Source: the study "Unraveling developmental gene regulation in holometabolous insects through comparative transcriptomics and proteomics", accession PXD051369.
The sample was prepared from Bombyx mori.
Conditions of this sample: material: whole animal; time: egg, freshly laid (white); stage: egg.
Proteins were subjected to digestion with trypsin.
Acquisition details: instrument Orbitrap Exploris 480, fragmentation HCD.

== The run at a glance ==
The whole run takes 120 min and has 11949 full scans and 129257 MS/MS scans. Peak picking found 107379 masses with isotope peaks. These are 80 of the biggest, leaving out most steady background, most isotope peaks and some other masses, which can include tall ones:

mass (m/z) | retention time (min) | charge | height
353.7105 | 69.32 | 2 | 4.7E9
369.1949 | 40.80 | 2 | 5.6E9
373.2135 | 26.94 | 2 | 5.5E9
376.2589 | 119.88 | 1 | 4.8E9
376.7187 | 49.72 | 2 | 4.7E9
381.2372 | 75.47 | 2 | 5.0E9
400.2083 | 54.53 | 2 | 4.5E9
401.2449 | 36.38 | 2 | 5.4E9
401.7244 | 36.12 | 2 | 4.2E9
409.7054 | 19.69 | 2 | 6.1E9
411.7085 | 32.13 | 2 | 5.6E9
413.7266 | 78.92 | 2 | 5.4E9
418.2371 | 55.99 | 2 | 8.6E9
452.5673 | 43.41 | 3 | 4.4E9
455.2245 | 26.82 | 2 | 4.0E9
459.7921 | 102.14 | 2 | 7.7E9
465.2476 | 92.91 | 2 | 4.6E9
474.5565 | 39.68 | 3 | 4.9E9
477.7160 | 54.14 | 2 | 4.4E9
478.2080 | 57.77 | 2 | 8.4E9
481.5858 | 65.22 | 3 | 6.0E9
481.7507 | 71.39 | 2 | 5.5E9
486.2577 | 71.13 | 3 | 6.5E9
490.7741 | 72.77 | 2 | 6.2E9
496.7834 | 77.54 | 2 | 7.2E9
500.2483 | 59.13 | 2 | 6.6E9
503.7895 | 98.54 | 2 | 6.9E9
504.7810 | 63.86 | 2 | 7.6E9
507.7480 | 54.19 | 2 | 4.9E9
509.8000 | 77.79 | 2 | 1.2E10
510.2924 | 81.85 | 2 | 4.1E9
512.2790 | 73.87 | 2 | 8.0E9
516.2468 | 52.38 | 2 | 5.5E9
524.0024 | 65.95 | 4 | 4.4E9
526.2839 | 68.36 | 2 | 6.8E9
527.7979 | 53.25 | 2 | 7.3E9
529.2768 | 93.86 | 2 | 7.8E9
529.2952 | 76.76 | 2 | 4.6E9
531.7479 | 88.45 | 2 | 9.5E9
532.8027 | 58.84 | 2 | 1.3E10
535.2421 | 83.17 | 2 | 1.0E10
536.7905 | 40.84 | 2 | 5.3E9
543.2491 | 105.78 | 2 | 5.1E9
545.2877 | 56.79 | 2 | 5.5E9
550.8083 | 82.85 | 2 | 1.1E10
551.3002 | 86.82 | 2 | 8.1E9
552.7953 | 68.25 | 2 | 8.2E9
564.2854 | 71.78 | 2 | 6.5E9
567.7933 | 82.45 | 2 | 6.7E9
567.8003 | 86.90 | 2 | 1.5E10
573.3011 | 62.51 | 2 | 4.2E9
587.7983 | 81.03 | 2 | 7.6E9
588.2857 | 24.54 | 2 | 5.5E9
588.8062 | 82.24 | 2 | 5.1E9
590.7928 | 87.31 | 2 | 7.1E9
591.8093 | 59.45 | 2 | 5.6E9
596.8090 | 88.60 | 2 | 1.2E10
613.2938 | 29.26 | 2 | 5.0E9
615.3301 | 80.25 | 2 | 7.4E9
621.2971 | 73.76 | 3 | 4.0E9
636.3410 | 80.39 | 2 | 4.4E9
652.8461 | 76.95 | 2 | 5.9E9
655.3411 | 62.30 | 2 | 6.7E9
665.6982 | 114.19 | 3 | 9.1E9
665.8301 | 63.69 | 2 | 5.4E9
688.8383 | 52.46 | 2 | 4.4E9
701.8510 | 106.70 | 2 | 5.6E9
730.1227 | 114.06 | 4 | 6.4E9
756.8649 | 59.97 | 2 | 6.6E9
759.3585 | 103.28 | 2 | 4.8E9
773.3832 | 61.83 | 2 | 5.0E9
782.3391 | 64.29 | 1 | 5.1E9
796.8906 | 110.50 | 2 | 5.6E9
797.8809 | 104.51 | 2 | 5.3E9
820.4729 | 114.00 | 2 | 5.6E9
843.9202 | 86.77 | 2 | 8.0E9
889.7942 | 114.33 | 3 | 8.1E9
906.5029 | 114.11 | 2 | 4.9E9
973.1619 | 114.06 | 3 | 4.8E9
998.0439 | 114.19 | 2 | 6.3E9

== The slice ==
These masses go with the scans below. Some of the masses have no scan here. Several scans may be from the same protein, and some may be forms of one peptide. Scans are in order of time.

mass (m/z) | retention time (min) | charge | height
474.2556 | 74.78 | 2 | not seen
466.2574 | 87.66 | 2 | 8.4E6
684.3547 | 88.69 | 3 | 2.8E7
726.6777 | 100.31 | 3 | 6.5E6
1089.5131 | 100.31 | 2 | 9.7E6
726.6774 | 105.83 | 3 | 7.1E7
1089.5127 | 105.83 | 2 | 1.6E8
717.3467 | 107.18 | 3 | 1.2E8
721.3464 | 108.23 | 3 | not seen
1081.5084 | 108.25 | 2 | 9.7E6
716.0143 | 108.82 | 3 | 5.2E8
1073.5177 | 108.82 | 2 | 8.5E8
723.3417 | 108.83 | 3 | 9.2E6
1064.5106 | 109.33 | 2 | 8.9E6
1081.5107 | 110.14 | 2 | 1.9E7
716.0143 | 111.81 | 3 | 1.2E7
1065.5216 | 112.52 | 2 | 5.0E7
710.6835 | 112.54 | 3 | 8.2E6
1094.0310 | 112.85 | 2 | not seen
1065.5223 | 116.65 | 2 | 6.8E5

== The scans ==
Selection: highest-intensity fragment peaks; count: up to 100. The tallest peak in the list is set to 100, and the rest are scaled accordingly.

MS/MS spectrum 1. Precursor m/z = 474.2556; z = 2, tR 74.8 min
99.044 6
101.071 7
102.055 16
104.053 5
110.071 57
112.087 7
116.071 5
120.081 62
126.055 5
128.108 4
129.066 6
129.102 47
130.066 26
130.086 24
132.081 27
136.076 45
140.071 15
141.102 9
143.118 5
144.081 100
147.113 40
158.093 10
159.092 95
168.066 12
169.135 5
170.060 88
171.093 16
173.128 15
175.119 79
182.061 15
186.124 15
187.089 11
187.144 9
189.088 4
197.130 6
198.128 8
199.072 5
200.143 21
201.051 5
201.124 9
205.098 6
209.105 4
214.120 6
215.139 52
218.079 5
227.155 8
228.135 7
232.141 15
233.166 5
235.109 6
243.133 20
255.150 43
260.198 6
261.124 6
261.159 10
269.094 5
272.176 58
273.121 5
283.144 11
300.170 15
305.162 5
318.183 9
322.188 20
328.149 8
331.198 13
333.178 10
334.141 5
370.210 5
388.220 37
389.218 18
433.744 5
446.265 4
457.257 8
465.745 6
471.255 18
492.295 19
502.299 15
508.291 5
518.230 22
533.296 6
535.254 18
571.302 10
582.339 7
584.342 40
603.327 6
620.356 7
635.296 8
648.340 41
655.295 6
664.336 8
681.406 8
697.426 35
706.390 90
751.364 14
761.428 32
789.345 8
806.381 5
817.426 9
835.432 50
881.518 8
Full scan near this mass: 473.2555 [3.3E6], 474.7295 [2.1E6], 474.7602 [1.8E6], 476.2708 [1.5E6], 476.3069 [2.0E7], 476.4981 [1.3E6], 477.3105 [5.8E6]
Fragment matches: 104.053 -> Imm-M; 129.102 -> y1-H2O; 130.086 -> y1-NH3; 147.113 -> y1; 159.092 -> Imm-W; 272.176 -> a2; 300.170 -> b2; 331.198 -> y3; 370.210 -> y4-H2O; 388.220 -> y4; 465.745 -> precursor-NH3 2+; 471.255 -> y5-CH4SO; 518.230 -> y5-NH3; 535.254 -> y5; 584.342 -> y6-CH4SO; 648.340 -> y6; 697.426 -> y7-CH4SO; 761.428 -> y7
Top candidate: WLLM[+15.9949]GPSK (0.99)
Protein: Egg-specific protein (693022, Q17219)

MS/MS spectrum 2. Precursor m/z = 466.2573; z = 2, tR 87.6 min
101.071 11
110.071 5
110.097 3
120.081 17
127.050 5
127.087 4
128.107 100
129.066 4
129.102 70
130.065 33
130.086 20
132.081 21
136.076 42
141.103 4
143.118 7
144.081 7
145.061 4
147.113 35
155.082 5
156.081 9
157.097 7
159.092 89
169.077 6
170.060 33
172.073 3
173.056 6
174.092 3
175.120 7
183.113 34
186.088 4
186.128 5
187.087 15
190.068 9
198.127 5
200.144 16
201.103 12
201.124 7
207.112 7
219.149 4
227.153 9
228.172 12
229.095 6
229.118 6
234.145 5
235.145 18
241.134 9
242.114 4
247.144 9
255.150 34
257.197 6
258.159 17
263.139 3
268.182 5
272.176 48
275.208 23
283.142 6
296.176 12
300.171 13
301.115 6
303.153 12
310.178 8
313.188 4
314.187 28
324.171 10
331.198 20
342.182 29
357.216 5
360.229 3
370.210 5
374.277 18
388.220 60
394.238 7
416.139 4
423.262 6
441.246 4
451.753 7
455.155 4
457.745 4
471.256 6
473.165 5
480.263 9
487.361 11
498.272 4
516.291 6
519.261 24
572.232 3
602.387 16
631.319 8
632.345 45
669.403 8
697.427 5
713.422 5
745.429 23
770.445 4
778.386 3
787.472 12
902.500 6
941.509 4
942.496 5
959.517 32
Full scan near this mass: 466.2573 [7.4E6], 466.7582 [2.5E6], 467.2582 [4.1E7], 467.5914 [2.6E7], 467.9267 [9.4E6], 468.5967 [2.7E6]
Compared with scan 1, the neutral mass is about 16.00 Da lighter. The peaks in common include that scan's b2, y1, y3 and y4. Shifted by that mass: that scan's y5 to 519.261, y6 to 632.345, y7 to 745.429.
Fragment matches: 129.102 -> y1-H2O; 130.086 -> y1-NH3; 147.113 -> y1; 159.092 -> Imm-W; 234.145 -> y2; 242.114 -> int. GPS; 272.176 -> a2; 300.171 -> b2; 313.188 -> y3-H2O; 331.198 -> y3; 370.210 -> y4-H2O; 388.220 -> y4; 457.745 -> precursor-NH3 2+; 519.261 -> y5; 632.345 -> y6; 745.429 -> y7
Top candidate: WLLMGPSK (0.99)
Protein: Egg-specific protein (693022, Q17219)

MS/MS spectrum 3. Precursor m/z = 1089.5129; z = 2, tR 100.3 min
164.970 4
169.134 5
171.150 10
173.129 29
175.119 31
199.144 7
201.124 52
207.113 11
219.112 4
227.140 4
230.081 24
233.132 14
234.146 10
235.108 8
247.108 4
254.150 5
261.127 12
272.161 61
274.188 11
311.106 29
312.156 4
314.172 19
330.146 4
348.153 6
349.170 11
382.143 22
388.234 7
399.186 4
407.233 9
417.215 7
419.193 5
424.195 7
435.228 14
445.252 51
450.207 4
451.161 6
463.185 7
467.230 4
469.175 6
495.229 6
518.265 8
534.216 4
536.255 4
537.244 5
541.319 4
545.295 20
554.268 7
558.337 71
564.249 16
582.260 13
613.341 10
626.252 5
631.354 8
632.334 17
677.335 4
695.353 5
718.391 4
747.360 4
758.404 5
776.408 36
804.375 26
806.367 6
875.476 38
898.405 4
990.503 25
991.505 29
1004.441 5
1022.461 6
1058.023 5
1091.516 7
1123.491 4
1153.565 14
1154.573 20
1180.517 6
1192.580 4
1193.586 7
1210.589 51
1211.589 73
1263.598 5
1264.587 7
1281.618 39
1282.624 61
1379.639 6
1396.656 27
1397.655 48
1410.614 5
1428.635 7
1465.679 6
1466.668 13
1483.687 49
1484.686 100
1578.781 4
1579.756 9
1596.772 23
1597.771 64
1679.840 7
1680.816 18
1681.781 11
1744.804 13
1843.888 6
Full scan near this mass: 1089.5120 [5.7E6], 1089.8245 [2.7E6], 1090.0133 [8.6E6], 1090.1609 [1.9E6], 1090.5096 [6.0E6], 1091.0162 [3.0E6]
Fragment matches: 173.129 -> a2; 175.119 -> y1; 201.124 -> b2; 207.113 -> int. AY-CO; 233.132 -> int. M[+15.9949]L-CO; 235.108 -> int. AY; 254.150 -> b3-H2O; 261.127 -> int. M[+15.9949]L; 272.161 -> b3; 274.188 -> y2; 311.106 -> int. YM[+15.9949]; 382.143 -> int. AYM[+15.9949]; 388.234 -> y3; 407.233 -> a4; 417.215 -> b4-H2O; 424.195 -> int. YM[+15.9949]L; 435.228 -> b4; 445.252 -> y4; 463.185 -> int. M[+15.9949]LSD; 495.229 -> int. LAYM[+15.9949]; 518.265 -> b5-CH4SO; 554.268 -> a5; 558.337 -> y5; 564.249 -> b5-H2O; 582.260 -> b5; 677.335 -> b6-H2O; 695.353 -> b6; 776.408 -> y6; 875.476 -> y7; 990.503 -> y8; 991.505 -> y8 isotope; 1153.565 -> y9; 1154.573 -> y9 isotope; 1192.580 -> y10-H2O; 1210.589 -> y10; 1211.589 -> y10 isotope; 1264.587 -> y11-NH3; 1281.618 -> y11; 1282.624 -> y11 isotope; 1379.639 -> y12-NH3; 1396.656 -> y12; 1465.679 -> y13-H2O; 1466.668 -> y13-NH3; 1483.687 -> y13; 1579.756 -> y14-NH3; 1596.772 -> y14
Top candidate: SLAYM[+15.9949]LSDAGYDVW[+31.9898]LGNVR (0.90)
Protein: Egg-specific protein (693022, Q17219)

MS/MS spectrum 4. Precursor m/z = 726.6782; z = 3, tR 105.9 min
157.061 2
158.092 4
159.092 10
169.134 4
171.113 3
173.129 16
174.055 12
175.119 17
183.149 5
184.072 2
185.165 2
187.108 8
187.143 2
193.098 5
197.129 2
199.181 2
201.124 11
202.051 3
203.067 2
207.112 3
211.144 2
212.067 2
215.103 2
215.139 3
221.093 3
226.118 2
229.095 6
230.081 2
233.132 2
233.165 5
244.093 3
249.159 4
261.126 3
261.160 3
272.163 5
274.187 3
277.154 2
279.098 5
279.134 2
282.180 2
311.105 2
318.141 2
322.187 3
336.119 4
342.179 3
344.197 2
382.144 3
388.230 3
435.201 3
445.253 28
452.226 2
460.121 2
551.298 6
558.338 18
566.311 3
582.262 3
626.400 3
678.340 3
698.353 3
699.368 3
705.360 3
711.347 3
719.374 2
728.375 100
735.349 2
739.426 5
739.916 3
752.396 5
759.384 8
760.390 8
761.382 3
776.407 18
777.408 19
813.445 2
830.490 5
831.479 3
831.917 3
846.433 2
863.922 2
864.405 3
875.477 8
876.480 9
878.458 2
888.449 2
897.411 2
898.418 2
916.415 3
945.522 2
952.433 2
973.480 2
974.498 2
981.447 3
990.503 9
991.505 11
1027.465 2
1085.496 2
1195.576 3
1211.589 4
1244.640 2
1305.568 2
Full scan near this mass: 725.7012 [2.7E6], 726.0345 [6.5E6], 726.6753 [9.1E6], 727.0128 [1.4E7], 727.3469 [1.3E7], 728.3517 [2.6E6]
The same neutral mass as scan 3, in a different charge state, but 6 min later. Recurring here: scan 3's y1, y2, y3, y4, y5, y6, y7 and y8.
Fragment matches: 158.092 -> y1-NH3; 159.092 -> Imm-W; 173.129 -> a2; 175.119 -> y1; 201.124 -> b2; 244.093 -> int. DAG; 272.163 -> b3; 274.187 -> y2; 336.119 -> int. GYD; 382.144 -> int. AYM[+15.9949]; 388.230 -> y3; 445.253 -> y4; 558.338 -> y5; 582.262 -> b5; 759.384 -> y6-NH3; 776.407 -> y6; 777.408 -> y6 isotope; 875.477 -> y7; 897.411 -> b8; 898.418 -> b8 isotope; 973.480 -> y8-NH3; 990.503 -> y8
Top candidate: SLAYM[+15.9949]LSDAGYDVW[+31.9898]LGNVR (0.90)
Protein: Egg-specific protein (693022, Q17219)

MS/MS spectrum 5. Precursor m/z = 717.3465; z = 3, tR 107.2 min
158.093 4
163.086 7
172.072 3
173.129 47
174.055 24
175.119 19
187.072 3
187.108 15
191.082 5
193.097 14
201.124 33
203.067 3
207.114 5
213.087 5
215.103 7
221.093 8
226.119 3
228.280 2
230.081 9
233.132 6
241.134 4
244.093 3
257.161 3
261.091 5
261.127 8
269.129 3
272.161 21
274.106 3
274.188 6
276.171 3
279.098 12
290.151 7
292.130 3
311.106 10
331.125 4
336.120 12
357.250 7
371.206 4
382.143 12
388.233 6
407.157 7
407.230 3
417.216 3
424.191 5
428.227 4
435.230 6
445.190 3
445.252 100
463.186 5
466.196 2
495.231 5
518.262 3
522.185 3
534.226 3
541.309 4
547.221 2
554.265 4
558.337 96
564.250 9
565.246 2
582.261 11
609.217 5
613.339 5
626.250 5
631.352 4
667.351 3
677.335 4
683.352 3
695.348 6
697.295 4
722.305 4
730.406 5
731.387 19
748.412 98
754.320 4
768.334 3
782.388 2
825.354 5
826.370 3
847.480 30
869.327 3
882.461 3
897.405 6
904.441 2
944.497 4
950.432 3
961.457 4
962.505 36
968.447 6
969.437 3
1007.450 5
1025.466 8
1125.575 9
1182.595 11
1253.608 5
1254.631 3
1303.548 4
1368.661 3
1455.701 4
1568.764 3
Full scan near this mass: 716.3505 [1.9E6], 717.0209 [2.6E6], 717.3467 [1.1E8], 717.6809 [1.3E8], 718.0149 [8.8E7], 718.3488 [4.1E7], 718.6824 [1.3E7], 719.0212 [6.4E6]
Against scan 3, the neutral mass is about 27.99 Da lighter. Shared peaks include that scan's b4, b5, b6, y1, y2, y3, y4 and y5. Moved by the same mass: that scan's y6 to 748.412, y7 to 847.480, y8 to 962.505, y9 to 1125.575, y10 to 1182.595.
Fragment matches: 158.093 -> y1-NH3; 172.072 -> int. GN; 173.129 -> a2; 175.119 -> y1; 187.072 -> int. DA; 187.108 -> int. DV-CO; 193.097 -> int. GY-CO; 201.124 -> b2; 203.067 -> int. SD; 215.103 -> int. DV; 221.093 -> int. GY; 233.132 -> int. M[+15.9949]L-CO; 244.093 -> int. DAG; 257.161 -> y2-NH3; 261.127 -> int. M[+15.9949]L; 272.161 -> b3; 274.106 -> int. SDA; 274.188 -> y2; 279.098 -> int. YD; 290.151 -> int. VW[+3.9949]; 292.130 -> int. AGY; 311.106 -> int. YM[+15.9949]; 331.125 -> int. SDAG; 336.120 -> int. GYD; 371.206 -> y3-NH3; 382.143 -> int. AYM[+15.9949]; 388.233 -> y3; 407.157 -> int. DAGY; 407.230 -> a4; 417.216 -> b4-H2O; 424.191 -> int. YM[+15.9949]L; 428.227 -> y4-NH3; 435.230 -> b4; 445.252 -> y4; 463.186 -> int. M[+15.9949]LSD; 495.231 -> int. LAYM[+15.9949]; 518.262 -> b5-CH4SO; 541.309 -> y5-NH3; 554.265 -> a5; 558.337 -> y5; 564.250 -> b5-H2O; 582.261 -> b5; 667.351 -> a6; 677.335 -> b6-H2O; 695.348 -> b6; 731.387 -> y6-NH3; 748.412 -> y6; 782.388 -> b7; 847.480 -> y7; 897.405 -> b8; 904.441 -> b9-CH4SO; 944.497 -> y8-H2O; 950.432 -> b9-H2O; 962.505 -> y8; 968.447 -> b9; 1007.450 -> b10-H2O; 1025.466 -> b10; 1125.575 -> y9; 1182.595 -> y10; 1303.548 -> b12; 1368.661 -> y12; 1455.701 -> y13; 1568.764 -> y14
Top candidate: SLAYM[+15.9949]LSDAGYDVW[+3.9949]LGNVR (0.90)
Protein: Egg-specific protein (693022, Q17219)

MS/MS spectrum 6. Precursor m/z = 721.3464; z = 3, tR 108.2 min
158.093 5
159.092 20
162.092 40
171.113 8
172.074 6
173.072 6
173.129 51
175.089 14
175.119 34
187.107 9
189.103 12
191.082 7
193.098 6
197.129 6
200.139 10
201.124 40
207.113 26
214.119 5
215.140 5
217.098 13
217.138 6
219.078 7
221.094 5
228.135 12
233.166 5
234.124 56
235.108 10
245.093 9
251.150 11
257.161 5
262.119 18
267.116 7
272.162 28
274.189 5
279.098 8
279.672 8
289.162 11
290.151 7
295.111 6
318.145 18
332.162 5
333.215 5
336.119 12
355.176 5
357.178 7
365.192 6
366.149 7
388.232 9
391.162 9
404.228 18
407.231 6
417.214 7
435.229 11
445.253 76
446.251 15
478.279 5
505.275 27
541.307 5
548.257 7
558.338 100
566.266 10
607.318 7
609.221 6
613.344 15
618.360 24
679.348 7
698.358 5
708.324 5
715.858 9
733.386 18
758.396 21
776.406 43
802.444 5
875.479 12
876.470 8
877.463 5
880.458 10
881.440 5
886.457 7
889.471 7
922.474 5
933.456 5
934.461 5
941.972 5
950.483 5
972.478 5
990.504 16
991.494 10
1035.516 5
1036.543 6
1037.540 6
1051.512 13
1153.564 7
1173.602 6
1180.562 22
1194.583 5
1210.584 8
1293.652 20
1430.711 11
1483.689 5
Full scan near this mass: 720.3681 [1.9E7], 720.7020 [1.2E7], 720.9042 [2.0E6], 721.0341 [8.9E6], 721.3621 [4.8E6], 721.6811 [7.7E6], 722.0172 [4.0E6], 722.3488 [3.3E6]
Compared with scan 3, this peptide measures about 15.99 Da lighter. The peaks in common include scan 3's y4, y5, y6, y7, y8, y9, y10 and y13. Shifted by that mass: scan 3's b5 to 566.266, b6 to 679.348.
Fragment matches: 158.093 -> y1-NH3; 159.092 -> Imm-W; 173.129 -> a2; 175.119 -> y1; 201.124 -> b2; 257.161 -> y2-NH3; 272.162 -> b3; 274.189 -> y2; 279.672 -> y5 2+; 332.162 -> int. MLS; 336.119 -> int. GYD; 366.149 -> int. AYM; 388.232 -> y3; 407.231 -> a4; 417.214 -> b4-H2O; 435.229 -> b4; 445.253 -> y4; 541.307 -> y5-NH3; 548.257 -> b5-H2O; 558.338 -> y5; 566.266 -> b5; 679.348 -> b6; 776.406 -> y6; 875.479 -> y7; 990.504 -> y8; 1153.564 -> y9; 1210.584 -> y10; 1483.689 -> y13
Top candidate: SLAYMLSDAGYDVW[+31.9898]LGNVR (0.90)
Protein: Egg-specific protein (693022, Q17219)

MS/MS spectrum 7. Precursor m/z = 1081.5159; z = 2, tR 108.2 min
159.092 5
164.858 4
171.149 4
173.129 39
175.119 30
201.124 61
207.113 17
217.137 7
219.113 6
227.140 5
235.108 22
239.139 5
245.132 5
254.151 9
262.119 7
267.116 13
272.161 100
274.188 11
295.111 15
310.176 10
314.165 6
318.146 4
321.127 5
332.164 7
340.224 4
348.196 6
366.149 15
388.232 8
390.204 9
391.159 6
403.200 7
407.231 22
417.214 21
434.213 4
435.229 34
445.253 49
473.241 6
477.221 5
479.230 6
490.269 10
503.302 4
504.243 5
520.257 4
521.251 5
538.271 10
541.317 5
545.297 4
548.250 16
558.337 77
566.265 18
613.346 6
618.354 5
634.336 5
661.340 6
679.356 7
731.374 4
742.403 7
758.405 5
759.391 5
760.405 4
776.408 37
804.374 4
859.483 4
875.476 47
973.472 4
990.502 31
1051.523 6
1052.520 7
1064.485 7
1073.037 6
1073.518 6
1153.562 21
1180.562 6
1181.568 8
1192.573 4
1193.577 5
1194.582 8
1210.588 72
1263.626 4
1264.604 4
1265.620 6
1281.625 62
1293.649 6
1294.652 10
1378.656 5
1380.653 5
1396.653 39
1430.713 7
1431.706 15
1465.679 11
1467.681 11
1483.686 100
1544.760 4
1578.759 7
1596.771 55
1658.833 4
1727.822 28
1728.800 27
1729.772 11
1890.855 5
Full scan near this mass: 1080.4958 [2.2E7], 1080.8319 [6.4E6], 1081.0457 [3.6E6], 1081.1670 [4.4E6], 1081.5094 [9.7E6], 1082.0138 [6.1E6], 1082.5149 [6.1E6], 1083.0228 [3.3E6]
The same neutral mass as scan 6, at another charge and at about the same time. The peaks in common include that scan's y4, y5, y6, y7, y8, y9, y10 and y13.
Fragment matches: 159.092 -> Imm-W; 173.129 -> a2; 175.119 -> y1; 201.124 -> b2; 207.113 -> int. AY-CO; 217.137 -> int. ML-CO; 235.108 -> int. AY; 245.132 -> int. ML; 254.151 -> b3-H2O; 267.116 -> int. YM-CO; 272.161 -> b3; 274.188 -> y2; 295.111 -> int. YM; 318.146 -> int. VW[+31.9898]; 332.164 -> int. MLS; 366.149 -> int. AYM; 388.232 -> y3; 407.231 -> a4; 417.214 -> b4-H2O; 435.229 -> b4; 445.253 -> y4; 479.230 -> int. LAYM; 538.271 -> a5; 548.250 -> b5-H2O; 558.337 -> y5; 566.265 -> b5; 661.340 -> b6-H2O; 679.356 -> b6; 776.408 -> y6; 875.476 -> y7; 973.472 -> y8-NH3; 990.502 -> y8; 1153.562 -> y9; 1192.573 -> y10-H2O; 1193.577 -> y10-H2O isotope; 1210.588 -> y10; 1263.626 -> y11-H2O; 1264.604 -> y11-NH3; 1281.625 -> y11; 1396.653 -> y12; 1465.679 -> y13-H2O; 1483.686 -> y13; 1578.759 -> y14-H2O; 1596.771 -> y14; 1727.822 -> y15
Top candidate: SLAYMLSDAGYDVW[+31.9898]LGNVR (0.90)
Protein: Egg-specific protein (693022, Q17219)

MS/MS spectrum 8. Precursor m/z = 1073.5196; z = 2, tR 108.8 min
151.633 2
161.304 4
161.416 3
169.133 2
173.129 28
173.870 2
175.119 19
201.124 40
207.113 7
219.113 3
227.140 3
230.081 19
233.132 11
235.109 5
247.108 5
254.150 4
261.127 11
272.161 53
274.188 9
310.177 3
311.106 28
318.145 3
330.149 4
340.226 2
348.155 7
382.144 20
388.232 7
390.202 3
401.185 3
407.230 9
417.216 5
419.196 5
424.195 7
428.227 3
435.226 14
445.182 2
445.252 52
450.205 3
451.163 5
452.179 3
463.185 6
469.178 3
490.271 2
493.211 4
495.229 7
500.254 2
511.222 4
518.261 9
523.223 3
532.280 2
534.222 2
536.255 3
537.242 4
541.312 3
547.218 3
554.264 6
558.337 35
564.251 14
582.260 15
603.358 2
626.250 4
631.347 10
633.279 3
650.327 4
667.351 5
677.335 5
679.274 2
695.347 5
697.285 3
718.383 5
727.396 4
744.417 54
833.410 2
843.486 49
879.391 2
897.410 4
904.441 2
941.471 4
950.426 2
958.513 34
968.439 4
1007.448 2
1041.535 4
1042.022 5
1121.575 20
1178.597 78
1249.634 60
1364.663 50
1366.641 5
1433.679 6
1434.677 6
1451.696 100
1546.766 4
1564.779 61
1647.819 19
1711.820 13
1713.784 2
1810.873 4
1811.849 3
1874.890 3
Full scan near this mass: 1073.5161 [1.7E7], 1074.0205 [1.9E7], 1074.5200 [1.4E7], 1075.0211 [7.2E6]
Against scan 5, the neutral mass is about 3.99 Da lighter. Recurring here: scan 5's b6, b8, b9, y1, y2, y3, y4 and y5. Shifted by that mass: scan 5's y6 to 744.417, y7 to 843.486, y8 to 958.513, y9 to 1121.575, y10 to 1178.597.
Fragment matches: 173.129 -> a2; 175.119 -> y1; 201.124 -> b2; 207.113 -> int. AY-CO; 233.132 -> int. M[+15.9949]L-CO; 235.109 -> int. AY; 254.150 -> b3-H2O; 261.127 -> int. M[+15.9949]L; 272.161 -> b3; 274.188 -> y2; 311.106 -> int. YM[+15.9949]; 382.144 -> int. AYM[+15.9949]; 388.232 -> y3; 401.185 -> int. DVW; 407.230 -> a4; 417.216 -> b4-H2O; 428.227 -> y4-NH3; 435.226 -> b4; 445.252 -> y4; 463.185 -> int. M[+15.9949]LSD; 495.229 -> int. LAYM[+15.9949]; 511.222 -> int. YM[+15.9949]LS; 518.261 -> b5-CH4SO; 541.312 -> y5-NH3; 554.264 -> a5; 558.337 -> y5; 564.251 -> b5-H2O; 582.260 -> b5; 631.347 -> b6-CH4SO; 667.351 -> a6; 677.335 -> b6-H2O; 695.347 -> b6; 718.383 -> b7-CH4SO; 727.396 -> y6-NH3; 744.417 -> y6; 833.410 -> b8-CH4SO; 843.486 -> y7; 879.391 -> b8-H2O; 897.410 -> b8; 904.441 -> b9-CH4SO; 950.426 -> b9-H2O; 958.513 -> y8; 968.439 -> b9; 1007.448 -> b10-H2O; 1121.575 -> y9; 1178.597 -> y10; 1249.634 -> y11; 1364.663 -> y12; 1433.679 -> y13-H2O; 1434.677 -> y13-NH3; 1451.696 -> y13; 1546.766 -> y14-H2O; 1564.779 -> y14; 1647.819 -> y15-CH4SO; 1711.820 -> y15; 1810.873 -> y16-CH4SO; 1874.890 -> y16
Top candidate: SLAYM[+15.9949]LSDAGYDVWLGNVR (0.99)
Protein: Egg-specific protein (693022, Q17219)

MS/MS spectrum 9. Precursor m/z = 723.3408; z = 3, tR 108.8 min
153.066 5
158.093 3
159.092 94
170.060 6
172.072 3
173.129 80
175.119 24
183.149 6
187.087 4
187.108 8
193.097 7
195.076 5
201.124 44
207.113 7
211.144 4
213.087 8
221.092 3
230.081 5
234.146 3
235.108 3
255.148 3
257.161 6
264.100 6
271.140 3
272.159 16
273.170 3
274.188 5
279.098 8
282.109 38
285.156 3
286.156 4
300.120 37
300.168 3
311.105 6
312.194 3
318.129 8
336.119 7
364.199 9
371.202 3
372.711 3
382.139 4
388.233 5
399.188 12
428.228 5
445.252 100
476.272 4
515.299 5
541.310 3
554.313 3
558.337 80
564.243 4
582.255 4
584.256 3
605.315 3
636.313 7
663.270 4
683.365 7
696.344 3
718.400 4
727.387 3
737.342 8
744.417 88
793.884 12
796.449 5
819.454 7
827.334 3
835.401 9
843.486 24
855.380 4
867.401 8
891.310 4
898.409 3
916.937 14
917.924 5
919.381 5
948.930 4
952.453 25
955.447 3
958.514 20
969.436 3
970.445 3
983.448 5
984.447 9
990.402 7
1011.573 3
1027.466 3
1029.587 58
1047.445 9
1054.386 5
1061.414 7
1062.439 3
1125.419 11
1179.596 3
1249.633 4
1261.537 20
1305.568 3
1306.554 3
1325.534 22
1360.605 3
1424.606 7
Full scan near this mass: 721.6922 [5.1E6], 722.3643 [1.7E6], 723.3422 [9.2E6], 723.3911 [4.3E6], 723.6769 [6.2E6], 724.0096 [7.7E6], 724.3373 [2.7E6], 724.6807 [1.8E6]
Compared with scan 8, the neutral mass is about 21.98 Da heavier. The peaks in common include that scan's y2, y3, y4, y5, y6, y7, y8 and y11. Shifted by that mass: scan 8's b8 to 919.381.
Fragment matches: 158.093 -> y1-NH3; 159.092 -> Imm-W; 172.072 -> int. GN; 173.129 -> a2; 175.119 -> y1; 193.097 -> int. GY-CO; 201.124 -> b2; 207.113 -> int. AY-CO; 221.092 -> int. GY; 235.108 -> int. AY; 257.161 -> y2-NH3; 271.140 -> int. GNV; 272.159 -> b3; 274.188 -> y2; 279.098 -> int. YD; 285.156 -> int. LGN; 286.156 -> int. VW; 311.105 -> int. YM[+15.9949]; 336.119 -> int. GYD; 364.199 -> y6-NH3 2+; 371.202 -> y3-NH3; 372.711 -> y6 2+; 388.233 -> y3; 428.228 -> y4-NH3; 445.252 -> y4; 541.310 -> y5-NH3; 558.337 -> y5; 564.243 -> int. YDVW; 582.255 -> b5; 727.387 -> y6-NH3; 737.342 -> y13 2+; 744.417 -> y6; 793.884 -> y14 2+; 835.401 -> y15-CH4SO 2+; 843.486 -> y7; 867.401 -> y15 2+; 916.937 -> y16-CH4SO 2+; 919.381 -> b8; 948.930 -> y16 2+; 952.453 -> y17-CH4SO 2+; 958.514 -> y8; 983.448 -> b10-CH4SO; 984.447 -> y17 2+; 1047.445 -> b10; 1249.633 -> y11; 1261.537 -> b12-CH4SO; 1325.534 -> b12; 1360.605 -> b13-CH4SO; 1424.606 -> b13
Top candidate: SLAYM[+15.9949]LSDAGYDVWLGNVR and a sodium ion in place of a proton (+21.982 Da), position not fixed by the fragments (0.90)
Protein: Egg-specific protein (693022, Q17219)

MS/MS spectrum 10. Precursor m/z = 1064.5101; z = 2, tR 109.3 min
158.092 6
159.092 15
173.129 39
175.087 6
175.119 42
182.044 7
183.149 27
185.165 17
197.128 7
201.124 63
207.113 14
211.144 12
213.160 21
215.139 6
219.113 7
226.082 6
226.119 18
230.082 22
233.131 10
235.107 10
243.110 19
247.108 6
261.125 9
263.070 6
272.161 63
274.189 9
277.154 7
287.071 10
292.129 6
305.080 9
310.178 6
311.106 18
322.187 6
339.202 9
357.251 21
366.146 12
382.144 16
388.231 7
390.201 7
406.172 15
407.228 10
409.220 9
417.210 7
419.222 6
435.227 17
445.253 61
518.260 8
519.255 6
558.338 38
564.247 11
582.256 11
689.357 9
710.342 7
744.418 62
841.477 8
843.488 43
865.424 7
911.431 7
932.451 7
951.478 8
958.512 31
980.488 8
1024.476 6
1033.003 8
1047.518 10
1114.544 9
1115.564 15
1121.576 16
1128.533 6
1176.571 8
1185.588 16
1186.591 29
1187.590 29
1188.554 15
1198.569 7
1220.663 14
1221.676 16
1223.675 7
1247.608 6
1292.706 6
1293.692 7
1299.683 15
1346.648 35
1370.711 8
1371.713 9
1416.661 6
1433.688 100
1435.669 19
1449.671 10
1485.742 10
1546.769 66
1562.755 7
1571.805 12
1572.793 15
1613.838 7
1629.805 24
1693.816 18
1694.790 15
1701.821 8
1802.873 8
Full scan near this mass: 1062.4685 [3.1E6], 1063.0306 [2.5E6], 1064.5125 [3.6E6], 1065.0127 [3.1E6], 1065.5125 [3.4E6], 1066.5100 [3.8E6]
Against scan 8, the neutral mass is about 18.02 Da lighter. Shared peaks include that scan's y2, y3, y4, y5, y6, y7, y8 and y9. Shifted by that mass: scan 8's y12 to 1346.648, y13 to 1433.688, y14 to 1546.769, y15 to 1693.816.
Fragment matches: 158.092 -> y1-NH3; 159.092 -> Imm-W; 173.129 -> a2; 175.119 -> y1; 201.124 -> b2; 207.113 -> int. AY-CO; 226.082 -> int. D[-18.0106]AG; 235.107 -> int. AY; 272.161 -> b3; 274.189 -> y2; 292.129 -> int. AGY; 311.106 -> int. YM[+15.9949]; 382.144 -> int. AYM[+15.9949]; 388.231 -> y3; 407.228 -> a4; 417.210 -> b4-H2O; 435.227 -> b4; 445.253 -> y4; 518.260 -> b5-CH4SO; 558.338 -> y5; 564.247 -> b5-H2O; 582.256 -> b5; 744.418 -> y6; 843.488 -> y7; 958.512 -> y8; 1121.576 -> y9; 1346.648 -> y12; 1416.661 -> y13-NH3; 1433.688 -> y13; 1546.769 -> y14; 1629.805 -> y15-CH4SO; 1693.816 -> y15
Top candidate: SLAYM[+15.9949]LSD[-18.0106]AGYDVWLGNVR (0.85)
Protein: Egg-specific protein (693022, Q17219)

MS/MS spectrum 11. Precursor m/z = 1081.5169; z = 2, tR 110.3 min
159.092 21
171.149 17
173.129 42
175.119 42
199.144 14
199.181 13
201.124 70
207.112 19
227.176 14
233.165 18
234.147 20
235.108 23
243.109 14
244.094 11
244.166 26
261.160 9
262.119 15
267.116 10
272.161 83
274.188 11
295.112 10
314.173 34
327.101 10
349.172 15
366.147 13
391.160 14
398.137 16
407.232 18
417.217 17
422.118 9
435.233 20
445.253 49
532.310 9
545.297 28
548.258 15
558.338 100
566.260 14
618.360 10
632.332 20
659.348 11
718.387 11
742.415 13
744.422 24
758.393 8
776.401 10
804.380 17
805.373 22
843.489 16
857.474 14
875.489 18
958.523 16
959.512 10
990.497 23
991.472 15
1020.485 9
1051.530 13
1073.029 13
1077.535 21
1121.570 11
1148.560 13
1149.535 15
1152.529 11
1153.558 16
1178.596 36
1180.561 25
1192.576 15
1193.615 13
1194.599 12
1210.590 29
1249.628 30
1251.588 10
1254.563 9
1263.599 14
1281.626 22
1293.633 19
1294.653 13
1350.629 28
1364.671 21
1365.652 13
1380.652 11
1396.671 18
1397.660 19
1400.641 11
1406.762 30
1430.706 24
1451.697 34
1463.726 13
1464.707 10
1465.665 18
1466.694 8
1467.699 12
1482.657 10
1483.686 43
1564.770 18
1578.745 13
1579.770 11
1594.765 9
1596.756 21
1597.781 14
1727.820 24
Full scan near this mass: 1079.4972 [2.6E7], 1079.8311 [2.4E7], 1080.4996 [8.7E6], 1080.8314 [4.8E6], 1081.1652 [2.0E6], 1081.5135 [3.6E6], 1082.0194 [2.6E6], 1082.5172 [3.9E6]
Fragment matches: none
Top candidate: no peptide assigned

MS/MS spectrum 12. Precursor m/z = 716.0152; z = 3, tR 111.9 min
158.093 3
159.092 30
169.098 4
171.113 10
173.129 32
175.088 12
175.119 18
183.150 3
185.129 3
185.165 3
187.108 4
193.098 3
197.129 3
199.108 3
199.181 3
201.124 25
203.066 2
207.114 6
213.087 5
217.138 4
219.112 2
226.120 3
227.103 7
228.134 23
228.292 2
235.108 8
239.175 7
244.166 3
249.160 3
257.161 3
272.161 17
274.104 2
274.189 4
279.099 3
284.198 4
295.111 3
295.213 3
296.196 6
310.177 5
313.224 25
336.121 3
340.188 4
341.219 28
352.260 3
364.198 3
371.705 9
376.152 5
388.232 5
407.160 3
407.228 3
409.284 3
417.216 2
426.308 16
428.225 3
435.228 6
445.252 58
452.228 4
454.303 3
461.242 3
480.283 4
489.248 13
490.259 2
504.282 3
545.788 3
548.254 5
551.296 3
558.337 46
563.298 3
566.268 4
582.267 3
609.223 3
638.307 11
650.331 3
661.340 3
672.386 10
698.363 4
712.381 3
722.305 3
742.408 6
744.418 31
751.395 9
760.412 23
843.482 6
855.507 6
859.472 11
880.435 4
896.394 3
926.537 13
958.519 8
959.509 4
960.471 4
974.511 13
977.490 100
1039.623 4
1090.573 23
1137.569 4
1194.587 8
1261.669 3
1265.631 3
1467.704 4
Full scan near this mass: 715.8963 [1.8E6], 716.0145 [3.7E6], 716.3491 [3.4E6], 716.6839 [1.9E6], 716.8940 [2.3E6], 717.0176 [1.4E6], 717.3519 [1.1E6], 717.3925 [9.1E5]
Same neutral mass as scan 8, in a different charge state, but 3 min later. A modification may sit on another residue here, which would move the fragments between the two sites. The peaks in common include scan 8's b2, b3, b4, y1, y2, y3, y4 and y5.
Fragment matches: 158.093 -> y1-NH3; 159.092 -> Imm-W; 173.129 -> a2; 175.119 -> y1; 201.124 -> b2; 244.166 -> a3; 257.161 -> y2-NH3; 272.161 -> b3; 274.104 -> int. SDA; 274.189 -> y2; 336.121 -> int. GYD; 388.232 -> y3; 407.160 -> int. DAGY; 407.228 -> a4; 417.216 -> b4-H2O; 428.225 -> y4-NH3; 435.228 -> b4; 445.252 -> y4; 548.254 -> b5-H2O; 558.337 -> y5; 566.268 -> b5; 661.340 -> b6-H2O; 760.412 -> y6; 859.472 -> y7; 974.511 -> y8; 1137.569 -> y9; 1194.587 -> y10; 1265.631 -> y11; 1467.704 -> y13
Top candidate: SLAYMLSDAGYDVW[+15.9949]LGNVR (0.99)
Protein: Egg-specific protein (693022, Q17219)

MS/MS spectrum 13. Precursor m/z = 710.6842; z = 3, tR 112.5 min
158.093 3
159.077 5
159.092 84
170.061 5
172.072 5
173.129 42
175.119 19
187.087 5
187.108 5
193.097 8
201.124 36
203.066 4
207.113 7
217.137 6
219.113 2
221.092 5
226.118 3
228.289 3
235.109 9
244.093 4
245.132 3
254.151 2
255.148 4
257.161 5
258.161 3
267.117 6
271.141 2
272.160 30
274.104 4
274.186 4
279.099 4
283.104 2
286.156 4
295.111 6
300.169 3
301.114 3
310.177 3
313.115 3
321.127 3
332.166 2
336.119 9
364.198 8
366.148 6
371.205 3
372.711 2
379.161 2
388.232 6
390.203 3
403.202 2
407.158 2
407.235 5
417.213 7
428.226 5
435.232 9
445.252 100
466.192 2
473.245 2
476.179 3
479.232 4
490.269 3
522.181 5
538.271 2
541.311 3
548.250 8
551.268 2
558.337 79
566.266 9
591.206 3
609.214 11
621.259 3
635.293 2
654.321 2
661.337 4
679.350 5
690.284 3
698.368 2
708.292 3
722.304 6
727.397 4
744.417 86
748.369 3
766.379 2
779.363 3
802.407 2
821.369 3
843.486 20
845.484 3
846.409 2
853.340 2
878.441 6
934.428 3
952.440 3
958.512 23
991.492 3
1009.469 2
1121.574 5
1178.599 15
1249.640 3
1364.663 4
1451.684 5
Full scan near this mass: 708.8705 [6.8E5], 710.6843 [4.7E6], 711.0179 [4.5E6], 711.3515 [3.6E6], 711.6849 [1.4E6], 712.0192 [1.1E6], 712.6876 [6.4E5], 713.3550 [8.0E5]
Against scan 12, the neutral mass is about 15.99 Da lighter. The peaks in common include that scan's b2, b3, b5, y1, y2, y3, y4 and y5. Moved by the same mass: scan 12's y6 to 744.417, y7 to 843.486, y8 to 958.512, y9 to 1121.574, y10 to 1178.599.
Fragment matches: 158.093 -> y1-NH3; 159.092 -> Imm-W; 172.072 -> int. GN; 173.129 -> a2; 175.119 -> y1; 193.097 -> int. GY-CO; 201.124 -> b2; 203.066 -> int. SD; 207.113 -> int. AY-CO; 217.137 -> int. ML-CO; 221.092 -> int. GY; 235.109 -> int. AY; 244.093 -> int. DAG; 245.132 -> int. ML; 254.151 -> b3-H2O; 257.161 -> y2-NH3; 258.161 -> int. VW-CO; 267.117 -> int. YM-CO; 271.141 -> int. GNV; 272.160 -> b3; 274.104 -> int. SDA; 274.186 -> y2; 279.099 -> int. YD; 286.156 -> int. VW; 295.111 -> int. YM; 300.169 -> int. WL; 332.166 -> int. MLS; 336.119 -> int. GYD; 364.198 -> y6-NH3 2+; 366.148 -> int. AYM; 371.205 -> y3-NH3; 372.711 -> y6 2+; 388.232 -> y3; 407.158 -> int. DAGY; 417.213 -> b4-H2O; 428.226 -> y4-NH3; 445.252 -> y4; 479.232 -> int. LAYM; 538.271 -> a5; 541.311 -> y5-NH3; 548.250 -> b5-H2O; 558.337 -> y5; 566.266 -> b5; 661.337 -> b6-H2O; 679.350 -> b6; 727.397 -> y6-NH3; 744.417 -> y6; 748.369 -> b7-H2O; 766.379 -> b7; 843.486 -> y7; 934.428 -> b9-H2O; 952.440 -> b9; 958.512 -> y8; 1009.469 -> b10; 1121.574 -> y9; 1178.599 -> y10; 1249.640 -> y11; 1364.663 -> y12; 1451.684 -> y13
Top candidate: SLAYMLSDAGYDVWLGNVR (0.99)
Protein: Egg-specific protein (693022, Q17219)

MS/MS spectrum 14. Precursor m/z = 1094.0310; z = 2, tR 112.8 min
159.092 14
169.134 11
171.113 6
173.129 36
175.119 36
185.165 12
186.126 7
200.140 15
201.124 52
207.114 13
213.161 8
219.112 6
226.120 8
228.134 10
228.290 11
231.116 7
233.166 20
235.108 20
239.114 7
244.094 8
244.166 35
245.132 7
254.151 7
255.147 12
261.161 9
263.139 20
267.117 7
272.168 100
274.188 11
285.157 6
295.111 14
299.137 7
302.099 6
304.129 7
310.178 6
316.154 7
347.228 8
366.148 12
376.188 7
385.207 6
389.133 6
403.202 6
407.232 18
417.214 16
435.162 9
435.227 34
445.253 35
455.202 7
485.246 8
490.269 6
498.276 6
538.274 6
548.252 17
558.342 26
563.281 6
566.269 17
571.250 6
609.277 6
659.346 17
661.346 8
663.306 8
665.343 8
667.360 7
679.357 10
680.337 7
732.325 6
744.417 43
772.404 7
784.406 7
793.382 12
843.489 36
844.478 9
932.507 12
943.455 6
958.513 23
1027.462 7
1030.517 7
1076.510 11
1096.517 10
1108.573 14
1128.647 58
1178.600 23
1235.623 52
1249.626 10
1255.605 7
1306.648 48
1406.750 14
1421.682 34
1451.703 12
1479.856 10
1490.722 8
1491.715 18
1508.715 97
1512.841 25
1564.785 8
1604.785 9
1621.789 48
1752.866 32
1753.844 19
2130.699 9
Fragment matches: 159.092 -> Imm-W; 171.113 -> int. LG; 173.129 -> a2; 175.119 -> y1; 201.124 -> b2; 207.114 -> int. AY-CO; 235.108 -> int. AY; 244.094 -> int. DAG; 244.166 -> a3; 245.132 -> int. ML; 254.151 -> b3-H2O; 267.117 -> int. YM-CO; 274.188 -> y2; 285.157 -> int. LGN; 295.111 -> int. YM; 316.154 -> int. LSD; 366.148 -> int. AYM; 407.232 -> a4; 417.214 -> b4-H2O; 435.227 -> b4; 445.253 -> y4; 538.274 -> a5; 548.252 -> b5-H2O; 558.342 -> y5; 566.269 -> b5; 661.346 -> b6-H2O; 679.357 -> b6; 744.417 -> y6; 843.489 -> y7; 1178.600 -> y9; 1235.623 -> y10; 1306.648 -> y11; 1421.682 -> y12; 1490.722 -> y13-H2O; 1491.715 -> y13-NH3; 1508.715 -> y13; 1604.785 -> y14-NH3; 1621.789 -> y14; 1752.866 -> y15
Top candidate: SLAYMLSDAGYD[+57.0215]VWLGNVR (0.30)
Protein: Egg-specific protein (693022, Q17219), if the peptide is right

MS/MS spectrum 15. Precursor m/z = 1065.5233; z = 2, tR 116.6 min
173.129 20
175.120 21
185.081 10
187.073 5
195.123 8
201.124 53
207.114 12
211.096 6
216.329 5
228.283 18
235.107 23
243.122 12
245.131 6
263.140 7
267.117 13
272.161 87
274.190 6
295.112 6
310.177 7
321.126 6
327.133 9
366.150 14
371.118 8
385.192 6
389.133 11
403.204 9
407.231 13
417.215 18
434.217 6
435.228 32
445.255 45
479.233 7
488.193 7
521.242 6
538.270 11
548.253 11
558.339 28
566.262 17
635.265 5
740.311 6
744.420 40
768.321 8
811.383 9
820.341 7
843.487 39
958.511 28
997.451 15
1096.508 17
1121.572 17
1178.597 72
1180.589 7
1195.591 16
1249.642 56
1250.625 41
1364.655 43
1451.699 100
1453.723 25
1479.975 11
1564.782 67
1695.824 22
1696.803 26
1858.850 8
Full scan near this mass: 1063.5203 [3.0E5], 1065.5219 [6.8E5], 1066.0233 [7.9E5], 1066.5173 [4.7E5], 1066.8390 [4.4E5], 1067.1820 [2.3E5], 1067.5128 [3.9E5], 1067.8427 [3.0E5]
The same neutral mass as scan 13, at another charge, but 4 min later. Recurring here: scan 13's y6, y7, y8, y9, y10, y11, y12 and y13.
Fragment matches: 173.129 -> a2; 175.120 -> y1; 187.073 -> int. DA; 201.124 -> b2; 207.114 -> int. AY-CO; 235.107 -> int. AY; 245.131 -> int. ML; 267.117 -> int. YM-CO; 272.161 -> b3; 274.190 -> y2; 295.112 -> int. YM; 366.150 -> int. AYM; 407.231 -> a4; 417.215 -> b4-H2O; 435.228 -> b4; 445.255 -> y4; 479.233 -> int. LAYM; 538.270 -> a5; 548.253 -> b5-H2O; 558.339 -> y5; 566.262 -> b5; 744.420 -> y6; 843.487 -> y7; 958.511 -> y8; 1121.572 -> y9; 1178.597 -> y10; 1249.642 -> y11; 1364.655 -> y12; 1451.699 -> y13; 1564.782 -> y14; 1695.824 -> y15; 1858.850 -> y16
Top candidate: SLAYMLSDAGYDVWLGNVR (0.99)
Protein: Egg-specific protein (693022, Q17219)

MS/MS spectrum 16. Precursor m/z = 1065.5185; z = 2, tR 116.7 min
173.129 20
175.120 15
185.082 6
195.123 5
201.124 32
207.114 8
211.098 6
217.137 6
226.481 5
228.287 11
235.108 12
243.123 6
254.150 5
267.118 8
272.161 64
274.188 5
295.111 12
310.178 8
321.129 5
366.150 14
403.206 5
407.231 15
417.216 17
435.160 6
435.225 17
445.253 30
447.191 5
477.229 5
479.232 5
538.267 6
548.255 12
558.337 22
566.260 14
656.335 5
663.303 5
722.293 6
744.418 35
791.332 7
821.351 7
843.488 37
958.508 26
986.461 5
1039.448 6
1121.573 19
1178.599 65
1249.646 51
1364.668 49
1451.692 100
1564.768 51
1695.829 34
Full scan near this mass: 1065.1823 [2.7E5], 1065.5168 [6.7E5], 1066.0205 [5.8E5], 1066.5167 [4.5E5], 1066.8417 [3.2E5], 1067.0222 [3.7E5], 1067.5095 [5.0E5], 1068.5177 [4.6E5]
The same neutral mass as scan 13, at another charge, but 4 min later. The peaks in common include scan 13's y6, y7, y8, y9, y10, y11, y12 and y13.
Fragment matches: 173.129 -> a2; 175.120 -> y1; 201.124 -> b2; 207.114 -> int. AY-CO; 235.108 -> int. AY; 254.150 -> b3-H2O; 267.118 -> int. YM-CO; 272.161 -> b3; 274.188 -> y2; 295.111 -> int. YM; 366.150 -> int. AYM; 407.231 -> a4; 417.216 -> b4-H2O; 435.225 -> b4; 445.253 -> y4; 447.191 -> int. MLSD; 479.232 -> int. LAYM; 548.255 -> b5-H2O; 558.337 -> y5; 566.260 -> b5; 744.418 -> y6; 843.488 -> y7; 958.508 -> y8; 1121.573 -> y9; 1178.599 -> y10; 1249.646 -> y11; 1364.668 -> y12; 1451.692 -> y13; 1564.768 -> y14; 1695.829 -> y15
Top candidate: SLAYMLSDAGYDVWLGNVR (0.99)
Protein: Egg-specific protein (693022, Q17219)

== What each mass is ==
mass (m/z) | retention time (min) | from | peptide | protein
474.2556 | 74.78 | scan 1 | WLLM[+15.9949]GPSK | Egg-specific protein (Q17219)
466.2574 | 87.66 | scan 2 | WLLMGPSK | Egg-specific protein (Q17219)
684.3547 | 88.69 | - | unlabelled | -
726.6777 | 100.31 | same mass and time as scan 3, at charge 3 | SLAYM[+15.9949]LSDAGYDVW[+31.9898]LGNVR | Egg-specific protein (Q17219)
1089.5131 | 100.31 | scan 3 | SLAYM[+15.9949]LSDAGYDVW[+31.9898]LGNVR | Egg-specific protein (Q17219)
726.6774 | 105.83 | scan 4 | SLAYM[+15.9949]LSDAGYDVW[+31.9898]LGNVR | Egg-specific protein (Q17219)
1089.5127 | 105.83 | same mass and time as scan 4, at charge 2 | SLAYM[+15.9949]LSDAGYDVW[+31.9898]LGNVR | Egg-specific protein (Q17219)
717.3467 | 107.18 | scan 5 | SLAYM[+15.9949]LSDAGYDVW[+3.9949]LGNVR | Egg-specific protein (Q17219)
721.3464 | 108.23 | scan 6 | SLAYMLSDAGYDVW[+31.9898]LGNVR | Egg-specific protein (Q17219)
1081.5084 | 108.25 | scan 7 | SLAYMLSDAGYDVW[+31.9898]LGNVR | Egg-specific protein (Q17219)
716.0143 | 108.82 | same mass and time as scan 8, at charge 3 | SLAYM[+15.9949]LSDAGYDVWLGNVR | Egg-specific protein (Q17219)
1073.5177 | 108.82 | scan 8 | SLAYM[+15.9949]LSDAGYDVWLGNVR | Egg-specific protein (Q17219)
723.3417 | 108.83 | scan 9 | SLAYM[+15.9949]LSDAGYDVWLGNVR plus a sodium ion in place of a proton (+21.982 Da), site not determined | Egg-specific protein (Q17219)
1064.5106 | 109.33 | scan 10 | SLAYM[+15.9949]LSD[-18.0106]AGYDVWLGNVR | Egg-specific protein (Q17219)
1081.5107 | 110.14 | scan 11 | unlabelled | -
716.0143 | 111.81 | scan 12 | SLAYMLSDAGYDVW[+15.9949]LGNVR | Egg-specific protein (Q17219)
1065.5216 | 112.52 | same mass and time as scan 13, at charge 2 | SLAYMLSDAGYDVWLGNVR | Egg-specific protein (Q17219)
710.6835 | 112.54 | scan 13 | SLAYMLSDAGYDVWLGNVR | Egg-specific protein (Q17219)
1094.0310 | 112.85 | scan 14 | SLAYMLSDAGYD[+57.0215]VWLGNVR (only a guess) | Egg-specific protein (Q17219), if the peptide is right
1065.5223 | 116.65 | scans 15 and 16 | SLAYMLSDAGYDVWLGNVR | Egg-specific protein (Q17219)

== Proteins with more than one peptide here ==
- Scans 1, 2, 3, 4, 5, 6, 7, 8, 9, 10, 12, 13, 15 and 16: 2 peptides of Egg-specific protein (693022, Q17219). These scans cover residues 249-275 of its 559 residues. Scan 14 may belong here too.